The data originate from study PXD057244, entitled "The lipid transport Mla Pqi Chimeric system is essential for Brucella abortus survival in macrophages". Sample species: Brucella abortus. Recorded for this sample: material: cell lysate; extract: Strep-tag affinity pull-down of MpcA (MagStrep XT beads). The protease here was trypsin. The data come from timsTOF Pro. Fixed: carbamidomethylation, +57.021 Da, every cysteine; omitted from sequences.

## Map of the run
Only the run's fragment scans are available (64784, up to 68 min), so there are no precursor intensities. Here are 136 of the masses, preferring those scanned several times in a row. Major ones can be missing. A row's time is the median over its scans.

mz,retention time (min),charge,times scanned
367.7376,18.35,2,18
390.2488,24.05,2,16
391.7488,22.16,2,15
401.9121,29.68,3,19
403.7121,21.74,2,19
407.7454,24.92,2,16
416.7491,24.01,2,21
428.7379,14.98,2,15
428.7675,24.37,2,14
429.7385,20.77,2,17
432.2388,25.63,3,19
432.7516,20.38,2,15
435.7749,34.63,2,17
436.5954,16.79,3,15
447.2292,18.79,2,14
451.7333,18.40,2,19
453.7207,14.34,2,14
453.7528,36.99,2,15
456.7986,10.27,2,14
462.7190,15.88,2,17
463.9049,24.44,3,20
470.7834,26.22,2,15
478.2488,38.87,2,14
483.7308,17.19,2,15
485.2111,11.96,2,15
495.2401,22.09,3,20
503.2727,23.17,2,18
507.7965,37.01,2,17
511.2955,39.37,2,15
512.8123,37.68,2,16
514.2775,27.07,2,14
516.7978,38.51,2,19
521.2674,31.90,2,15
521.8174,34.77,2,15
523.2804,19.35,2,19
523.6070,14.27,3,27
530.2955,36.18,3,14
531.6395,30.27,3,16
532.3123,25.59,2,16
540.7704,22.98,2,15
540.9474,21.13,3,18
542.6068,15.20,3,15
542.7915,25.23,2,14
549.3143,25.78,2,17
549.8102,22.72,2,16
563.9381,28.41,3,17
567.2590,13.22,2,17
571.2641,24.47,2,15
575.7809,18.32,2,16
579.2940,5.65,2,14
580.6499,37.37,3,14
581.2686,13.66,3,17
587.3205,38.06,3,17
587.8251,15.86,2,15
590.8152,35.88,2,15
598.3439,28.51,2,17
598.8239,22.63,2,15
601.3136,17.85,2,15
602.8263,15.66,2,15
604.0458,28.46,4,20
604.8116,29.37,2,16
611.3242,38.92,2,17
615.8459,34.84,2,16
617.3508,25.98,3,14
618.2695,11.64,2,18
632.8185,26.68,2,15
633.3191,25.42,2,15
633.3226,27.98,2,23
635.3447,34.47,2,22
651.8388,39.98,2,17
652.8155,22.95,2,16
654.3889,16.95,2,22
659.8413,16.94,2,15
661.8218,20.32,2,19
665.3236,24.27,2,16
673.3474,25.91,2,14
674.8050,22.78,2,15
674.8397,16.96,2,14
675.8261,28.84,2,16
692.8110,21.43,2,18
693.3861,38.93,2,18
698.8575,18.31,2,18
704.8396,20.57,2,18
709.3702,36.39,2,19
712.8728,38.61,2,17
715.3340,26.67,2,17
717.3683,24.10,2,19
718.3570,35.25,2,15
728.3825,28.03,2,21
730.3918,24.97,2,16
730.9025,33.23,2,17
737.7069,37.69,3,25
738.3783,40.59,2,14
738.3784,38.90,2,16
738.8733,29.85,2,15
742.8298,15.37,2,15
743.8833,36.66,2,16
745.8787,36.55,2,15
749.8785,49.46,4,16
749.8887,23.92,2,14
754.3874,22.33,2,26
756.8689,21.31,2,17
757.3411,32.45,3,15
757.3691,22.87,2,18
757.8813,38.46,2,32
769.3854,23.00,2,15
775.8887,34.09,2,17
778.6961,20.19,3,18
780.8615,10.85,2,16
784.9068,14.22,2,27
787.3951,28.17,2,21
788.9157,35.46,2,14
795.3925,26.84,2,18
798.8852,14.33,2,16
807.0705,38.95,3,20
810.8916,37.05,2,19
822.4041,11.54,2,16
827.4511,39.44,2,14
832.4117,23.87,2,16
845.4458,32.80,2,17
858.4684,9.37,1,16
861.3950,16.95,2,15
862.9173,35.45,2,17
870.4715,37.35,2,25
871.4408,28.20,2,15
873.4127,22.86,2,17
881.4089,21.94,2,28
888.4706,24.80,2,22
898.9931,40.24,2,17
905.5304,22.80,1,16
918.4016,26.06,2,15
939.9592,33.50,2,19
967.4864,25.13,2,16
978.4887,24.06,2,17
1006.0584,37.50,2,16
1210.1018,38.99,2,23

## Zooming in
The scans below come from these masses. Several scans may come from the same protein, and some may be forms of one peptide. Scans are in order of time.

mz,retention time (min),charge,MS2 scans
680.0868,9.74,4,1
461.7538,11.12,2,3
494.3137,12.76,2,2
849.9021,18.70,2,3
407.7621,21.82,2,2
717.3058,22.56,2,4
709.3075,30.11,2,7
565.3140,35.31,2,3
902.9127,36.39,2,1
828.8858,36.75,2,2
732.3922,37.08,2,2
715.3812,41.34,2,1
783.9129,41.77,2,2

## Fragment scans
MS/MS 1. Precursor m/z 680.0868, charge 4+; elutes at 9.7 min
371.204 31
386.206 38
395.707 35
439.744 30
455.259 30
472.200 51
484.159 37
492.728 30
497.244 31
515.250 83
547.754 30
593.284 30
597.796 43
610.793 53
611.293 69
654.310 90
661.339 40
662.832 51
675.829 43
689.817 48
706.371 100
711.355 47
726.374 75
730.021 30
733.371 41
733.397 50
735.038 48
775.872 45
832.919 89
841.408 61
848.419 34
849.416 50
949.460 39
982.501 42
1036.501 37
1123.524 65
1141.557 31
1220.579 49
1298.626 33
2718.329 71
Peak annotations: y6 = 733.397, y7 = 848.419, y8 = 949.460, y9 = 1036.501, y10 = 1123.524, y11 = 1220.579, y11 2+ = 610.793, y12 2+ = 654.310, y13 2+ = 689.817, y15 2+ = 775.872, y22 3+ = 735.038, b4 = 386.206, b5 = 515.250, b9 = 841.408, b5-H2O = 497.244, b14-H2O 2+ = 661.339, b18-NH3 2+ = 832.919, precursor-NH3 4+ = 675.829, y11 2+ M+1 = 611.293
Likeliest peptide: AKADEPGATKPTATASPSSTDTNNKEK (confidence 90%)

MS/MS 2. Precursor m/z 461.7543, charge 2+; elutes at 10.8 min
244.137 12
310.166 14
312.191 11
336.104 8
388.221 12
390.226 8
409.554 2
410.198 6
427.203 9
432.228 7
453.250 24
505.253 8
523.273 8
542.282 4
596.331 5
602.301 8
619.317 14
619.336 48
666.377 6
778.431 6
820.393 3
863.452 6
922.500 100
Peak annotations: none made
Likeliest peptide: unassigned

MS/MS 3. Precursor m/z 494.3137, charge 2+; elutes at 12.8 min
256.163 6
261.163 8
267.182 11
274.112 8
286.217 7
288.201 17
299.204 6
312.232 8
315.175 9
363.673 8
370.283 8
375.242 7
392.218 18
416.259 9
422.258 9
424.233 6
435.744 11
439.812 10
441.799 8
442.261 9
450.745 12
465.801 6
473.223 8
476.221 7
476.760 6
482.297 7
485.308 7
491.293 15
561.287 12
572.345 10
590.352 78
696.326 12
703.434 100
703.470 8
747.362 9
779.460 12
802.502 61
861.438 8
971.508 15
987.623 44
Peak annotations: y4 = 392.218, y6 = 590.352, y7 = 703.434, y8 = 802.502, y9 2+ = 465.801, y6-H2O = 572.345, b3-H2O = 267.182, precursor-H2O 2+ = 485.308, precursor = 987.623
Likeliest peptide: GKVIVVTSGK (confidence 99%)

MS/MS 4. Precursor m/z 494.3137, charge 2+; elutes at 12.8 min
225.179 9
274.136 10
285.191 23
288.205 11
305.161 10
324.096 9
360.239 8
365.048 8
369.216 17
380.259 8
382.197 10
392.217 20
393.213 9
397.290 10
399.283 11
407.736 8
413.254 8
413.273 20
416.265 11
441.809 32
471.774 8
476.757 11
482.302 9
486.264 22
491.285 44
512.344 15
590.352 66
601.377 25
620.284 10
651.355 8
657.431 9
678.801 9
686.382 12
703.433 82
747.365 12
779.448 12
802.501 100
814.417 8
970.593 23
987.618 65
The same precursor as scan 3 and at about the same time. The peaks in common include scan 3's y4, y6, y7 and y8.
Peak annotations: y4 = 392.217, y5 = 491.285, y6 = 590.352, y7 = 703.433, y8 = 802.501, b3 = 285.191, y3-NH3 = 274.136, b4-H2O = 380.259, precursor = 987.618, int(IVVT) = 413.273
Likeliest peptide: GKVIVVTSGK (confidence 99%)

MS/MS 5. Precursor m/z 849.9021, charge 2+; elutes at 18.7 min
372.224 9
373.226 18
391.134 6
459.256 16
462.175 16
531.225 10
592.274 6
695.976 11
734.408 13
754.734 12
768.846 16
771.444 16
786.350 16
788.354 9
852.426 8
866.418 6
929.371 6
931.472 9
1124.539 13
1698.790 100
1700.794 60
Peak annotations: y3 = 372.224, y4 = 459.256, y10 = 1124.539, b3 = 391.134, b8 = 929.371, precursor = 1698.790
Likeliest peptide: TCEALGHCPITSPQK (confidence 90%)

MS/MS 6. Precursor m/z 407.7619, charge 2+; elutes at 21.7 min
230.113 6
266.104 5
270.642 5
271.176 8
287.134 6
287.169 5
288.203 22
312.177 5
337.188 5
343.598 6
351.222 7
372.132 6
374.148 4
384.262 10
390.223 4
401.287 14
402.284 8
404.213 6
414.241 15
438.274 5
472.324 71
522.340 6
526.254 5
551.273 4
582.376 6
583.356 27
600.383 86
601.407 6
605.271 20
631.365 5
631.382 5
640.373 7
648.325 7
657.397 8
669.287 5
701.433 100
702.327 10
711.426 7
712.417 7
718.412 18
Peak annotations: y2 = 288.203, y3 = 401.287, y4 = 472.324, y5 = 600.383, y6 = 701.433, y6 2+ = 351.222, b4 = 414.241, y2-NH3 = 271.176, y3-NH3 = 384.262, y5-NH3 = 583.356, int(TQ) = 230.113
Likeliest peptide: LTQALIR (confidence 99%)

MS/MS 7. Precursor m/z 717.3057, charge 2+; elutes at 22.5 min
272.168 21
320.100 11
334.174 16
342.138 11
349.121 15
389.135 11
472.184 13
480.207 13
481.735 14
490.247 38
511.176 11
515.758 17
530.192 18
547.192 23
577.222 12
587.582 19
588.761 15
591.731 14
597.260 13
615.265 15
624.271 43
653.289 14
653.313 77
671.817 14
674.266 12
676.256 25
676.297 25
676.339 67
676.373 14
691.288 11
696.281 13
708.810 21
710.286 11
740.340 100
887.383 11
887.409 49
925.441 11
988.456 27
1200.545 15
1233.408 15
Peak annotations: y2 = 272.168, y4 = 490.247, y5 = 653.313, y6 = 740.340, y7 = 887.409, y8 = 988.456, y11 2+ = 624.271, b4 = 389.135, b6 = 547.192, y6-CH4SO = 676.339, y11-H2O 2+ = 615.265, b7-H2O = 676.256
Likeliest peptide: ADSN[+0.9840]GTFSYAM[+15.9949]PR (confidence 95%)

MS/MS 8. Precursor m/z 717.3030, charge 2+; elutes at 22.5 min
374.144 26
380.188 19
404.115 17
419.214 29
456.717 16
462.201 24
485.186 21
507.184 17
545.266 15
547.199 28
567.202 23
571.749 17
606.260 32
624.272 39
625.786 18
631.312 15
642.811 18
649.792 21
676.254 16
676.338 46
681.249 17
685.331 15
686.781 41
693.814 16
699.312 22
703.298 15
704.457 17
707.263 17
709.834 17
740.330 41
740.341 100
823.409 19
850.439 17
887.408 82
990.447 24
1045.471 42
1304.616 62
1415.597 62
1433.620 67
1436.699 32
Same precursor as scan 7 and at about the same time. The peaks in common include scan 7's b6, y6, y7 and y11 2+.
Peak annotations: y6 = 740.341, y7 = 887.408, y9 = 1045.471, y11 2+ = 624.272, b6 = 547.199, y6-CH4SO = 676.338, y7-CH4SO = 823.409, y10-H2O 2+ = 571.749, b7-H2O = 676.254
Likeliest peptide: ADSN[+0.9840]GTFSYAM[+15.9949]PR (confidence 85%)

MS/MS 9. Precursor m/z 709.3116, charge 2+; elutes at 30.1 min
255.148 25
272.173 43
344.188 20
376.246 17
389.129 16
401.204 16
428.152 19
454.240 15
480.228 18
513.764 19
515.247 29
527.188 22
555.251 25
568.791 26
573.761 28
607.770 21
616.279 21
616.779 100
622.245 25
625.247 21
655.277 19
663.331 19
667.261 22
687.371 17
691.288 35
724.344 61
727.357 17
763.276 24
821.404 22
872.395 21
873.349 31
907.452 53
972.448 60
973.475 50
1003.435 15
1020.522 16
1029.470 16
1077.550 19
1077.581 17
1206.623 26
Peak annotations: y2 = 272.173, y6 = 724.344, y8 = 972.448, y9 = 1029.470, y9 2+ = 515.247, y11 2+ = 616.279, b4 = 389.129, y2-NH3 = 255.148, y11-NH3 2+ = 607.770, b8-H2O = 763.276
Likeliest peptide: ADSN[+0.9840]GTFSYAMPR (confidence 30%)

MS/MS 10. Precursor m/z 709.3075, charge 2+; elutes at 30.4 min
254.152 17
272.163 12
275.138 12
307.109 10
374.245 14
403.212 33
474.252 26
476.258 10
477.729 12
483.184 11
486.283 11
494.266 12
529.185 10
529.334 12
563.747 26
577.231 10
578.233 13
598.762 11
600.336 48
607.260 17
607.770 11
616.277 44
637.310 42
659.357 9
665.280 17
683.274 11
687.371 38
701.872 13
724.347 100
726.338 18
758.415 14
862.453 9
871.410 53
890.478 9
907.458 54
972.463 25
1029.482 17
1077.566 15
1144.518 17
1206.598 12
Relative to scan 8, this peptide measures about 15.99 Da lighter. Moved by the same mass, divided by the ion's charge: that scan's y6 to 724.347, y7 to 871.410, y9 to 1029.482, y11 2+ to 616.277.
Peak annotations: y3 = 403.212, y4 = 474.252, y5 = 637.310, y6 = 724.347, y7 = 871.410, y8 = 972.463, y9 = 1029.482, y10 = 1144.518, y11 2+ = 616.277, y8-H2O 2+ = 477.729, y10-H2O 2+ = 563.747, y11-NH3 2+ = 607.770, y12-NH3 2+ = 665.280, b6-H2O = 529.185
Likeliest peptide: ADSN[+0.9840]GTFSYAMPR (confidence 99%)

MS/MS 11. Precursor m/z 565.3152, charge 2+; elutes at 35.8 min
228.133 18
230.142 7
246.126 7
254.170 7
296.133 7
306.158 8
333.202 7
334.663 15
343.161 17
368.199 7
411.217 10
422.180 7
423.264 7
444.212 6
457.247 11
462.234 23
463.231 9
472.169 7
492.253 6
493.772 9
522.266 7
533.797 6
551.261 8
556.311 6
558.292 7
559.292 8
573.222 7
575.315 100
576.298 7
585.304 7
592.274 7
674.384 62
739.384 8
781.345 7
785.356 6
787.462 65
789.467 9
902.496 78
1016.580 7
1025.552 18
Peak annotations: y4 = 462.234, y5 = 575.315, y6 = 674.384, y7 = 787.462, y8 = 902.496, b2 = 228.133, b3 = 343.161, y5-NH3 = 558.292, precursor-H2O 2+ = 556.311
Likeliest peptide: NLDLVIGTER (confidence 99%)

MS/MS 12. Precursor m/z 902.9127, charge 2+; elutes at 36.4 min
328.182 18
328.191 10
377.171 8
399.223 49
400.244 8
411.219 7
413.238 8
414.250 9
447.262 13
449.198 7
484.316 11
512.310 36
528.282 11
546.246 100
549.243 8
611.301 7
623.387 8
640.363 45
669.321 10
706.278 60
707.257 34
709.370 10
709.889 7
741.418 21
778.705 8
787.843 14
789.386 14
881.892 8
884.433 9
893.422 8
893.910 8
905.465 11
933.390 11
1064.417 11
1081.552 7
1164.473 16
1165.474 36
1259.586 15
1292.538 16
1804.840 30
Peak annotations: none made
Likeliest peptide: no peptide assigned
Seems to contain ions of: VLDALQTDELCPCNR (2+, m/z 902.42): b4 = 399.223, b5 = 512.310, y4 = 546.246, b6 = 640.363, y5 = 706.278, b7 = 741.418, y9 = 1164.473, y10 = 1292.538

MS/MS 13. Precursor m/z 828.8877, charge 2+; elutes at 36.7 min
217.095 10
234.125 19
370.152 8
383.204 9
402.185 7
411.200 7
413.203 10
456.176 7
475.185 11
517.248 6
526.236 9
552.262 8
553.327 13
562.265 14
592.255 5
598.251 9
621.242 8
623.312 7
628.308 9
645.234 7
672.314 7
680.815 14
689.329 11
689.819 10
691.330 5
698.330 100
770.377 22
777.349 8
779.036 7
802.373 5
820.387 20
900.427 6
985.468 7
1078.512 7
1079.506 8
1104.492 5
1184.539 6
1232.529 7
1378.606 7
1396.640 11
Peak annotations: y4 = 552.262, y5 = 623.312, y6 = 770.377, y8 = 985.468, y10 = 1184.539, y12 2+ = 698.330, b6 = 672.314, y12-NH3 = 1378.606, y12-H2O 2+ = 689.329, y12-NH3 2+ = 689.819, b5-H2O = 526.236, a2 = 234.125, precursor-NH3 2+ = 820.387, int(PNAQ) = 411.200
Likeliest peptide: NFPNAQSQFAEEFK (confidence 90%)

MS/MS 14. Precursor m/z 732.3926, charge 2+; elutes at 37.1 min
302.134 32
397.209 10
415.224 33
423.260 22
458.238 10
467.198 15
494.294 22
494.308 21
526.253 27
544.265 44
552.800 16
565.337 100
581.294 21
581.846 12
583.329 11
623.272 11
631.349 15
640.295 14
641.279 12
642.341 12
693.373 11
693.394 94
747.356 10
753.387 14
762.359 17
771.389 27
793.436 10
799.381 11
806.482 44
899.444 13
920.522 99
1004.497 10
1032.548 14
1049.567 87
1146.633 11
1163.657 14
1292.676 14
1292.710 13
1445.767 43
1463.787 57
Peak annotations: y3 = 423.260, y4 = 494.294, y5 = 565.337, y6 = 693.394, y7 = 806.482, y8 = 920.522, y9 = 1049.567, b3 = 302.134, b4 = 415.224, b5 = 544.265, b7 = 771.389, b8 = 899.444, y9-NH3 = 1032.548, b4-H2O = 397.209, b5-H2O = 526.253, b6-H2O = 640.295, b6-NH3 = 641.279, b7-H2O = 753.387
Likeliest peptide: TAELENLQAAYLK (confidence 99%)

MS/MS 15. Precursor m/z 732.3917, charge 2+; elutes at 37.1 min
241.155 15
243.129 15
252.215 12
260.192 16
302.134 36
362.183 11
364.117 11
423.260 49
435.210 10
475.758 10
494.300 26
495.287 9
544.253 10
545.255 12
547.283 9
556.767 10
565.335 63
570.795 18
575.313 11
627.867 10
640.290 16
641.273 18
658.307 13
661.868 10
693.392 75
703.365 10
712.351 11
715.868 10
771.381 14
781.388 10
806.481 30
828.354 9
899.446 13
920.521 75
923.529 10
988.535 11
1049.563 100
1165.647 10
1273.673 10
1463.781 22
Same precursor as scan 14 and at about the same time. Recurring here: scan 14's b8, y3, y4, y5, y6, y7, y8 and y9.
Peak annotations: y2 = 260.192, y3 = 423.260, y4 = 494.300, y5 = 565.335, y6 = 693.392, y7 = 806.481, y8 = 920.521, y9 = 1049.563, b3 = 302.134, b5 = 544.253, b6 = 658.307, b7 = 771.381, b8 = 899.446, y11-H2O = 1273.673, b6-H2O = 640.290, b6-NH3 = 641.273, precursor = 1463.781
Likeliest peptide: TAELENLQAAYLK (confidence 99%)

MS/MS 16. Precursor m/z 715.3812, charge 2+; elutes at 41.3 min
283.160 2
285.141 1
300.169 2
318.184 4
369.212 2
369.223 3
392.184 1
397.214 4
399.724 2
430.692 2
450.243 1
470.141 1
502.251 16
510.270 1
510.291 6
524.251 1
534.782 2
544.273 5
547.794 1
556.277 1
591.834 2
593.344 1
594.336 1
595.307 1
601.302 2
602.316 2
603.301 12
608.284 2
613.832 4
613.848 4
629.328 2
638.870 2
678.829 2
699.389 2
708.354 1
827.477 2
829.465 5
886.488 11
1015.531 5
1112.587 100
Peak annotations: y4 = 502.251, y5 = 603.301, y7 = 829.465, y8 = 886.488, y9 = 1015.531, y10 = 1112.587, b3 = 318.184, b5 = 544.273, b6 = 601.302, b8 = 827.477, y10-H2O 2+ = 547.794, b3-H2O = 300.169, int(PEGLI) = 510.291
Likeliest peptide: FGLPEGLITPEEK (confidence 99%)

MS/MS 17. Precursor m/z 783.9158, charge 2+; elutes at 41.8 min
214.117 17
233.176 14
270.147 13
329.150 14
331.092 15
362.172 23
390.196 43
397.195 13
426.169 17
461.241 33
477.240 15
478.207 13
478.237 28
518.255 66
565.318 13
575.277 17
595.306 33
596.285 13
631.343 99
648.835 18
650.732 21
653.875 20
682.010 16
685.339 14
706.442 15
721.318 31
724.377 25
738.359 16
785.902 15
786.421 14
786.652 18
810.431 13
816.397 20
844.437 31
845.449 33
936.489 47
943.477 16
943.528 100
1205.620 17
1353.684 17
Peak annotations: y4 = 390.196, y5 = 518.255, y6 = 631.343, y8 = 844.437, y9 = 943.528, y11 = 1205.620, b4 = 477.240, b8 = 936.489, int(DFV) = 362.172, int(YDF) = 426.169
Likeliest peptide: VVYDFVNVIQGDAK (confidence 99%)

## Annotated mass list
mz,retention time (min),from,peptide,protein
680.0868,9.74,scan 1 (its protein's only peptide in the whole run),AKADEPGATKPTATASPSSTDTNNKEK,Murein endopeptidase K (Q57CL9) (rests on one peptide)
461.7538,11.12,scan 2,unknown,-
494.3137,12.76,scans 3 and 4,GKVIVVTSGK,minD
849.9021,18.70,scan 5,TCEALGHCPITSPQK,Uncharacterized protein (Q577Q0)
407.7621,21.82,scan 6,LTQALIR,minD
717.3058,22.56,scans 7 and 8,ADSN[+0.9840]GTFSYAM[+15.9949]PR,Hypothetical lipoprotein (Q57CE2)
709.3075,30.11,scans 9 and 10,ADSN[+0.9840]GTFSYAMPR,Hypothetical lipoprotein (Q57CE2)
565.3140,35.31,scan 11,NLDLVIGTER,minD
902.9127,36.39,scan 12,unknown,-
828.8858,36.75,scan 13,NFPNAQSQFAEEFK,Hypothetical creatinine amidohydrolase (Q579J9)
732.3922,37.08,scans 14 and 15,TAELENLQAAYLK,Uncharacterized protein (Q577Q0)
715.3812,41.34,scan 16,FGLPEGLITPEEK,Hypothetical creatinine amidohydrolase (Q579J9)
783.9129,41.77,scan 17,VVYDFVNVIQGDAK,minD

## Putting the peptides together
- Scans 3, 4, 6, 11 and 17: 4 peptides of Septum site-determining protein MinD (minD, Q577D4). These scans cover residues 2-11, 45-54 and 56-76 of its 271 residues.
- Scans 5, 14 and 15: 2 peptides of Uncharacterized protein (BruAb2_0728, Q577Q0). These scans cover residues 14-41 of its 93 residues.
- Scans 13 and 16: 2 peptides of Hypothetical creatinine amidohydrolase (BruAb2_0248, Q579J9). These scans cover residues 136-148 and 177-190 of its 256 residues.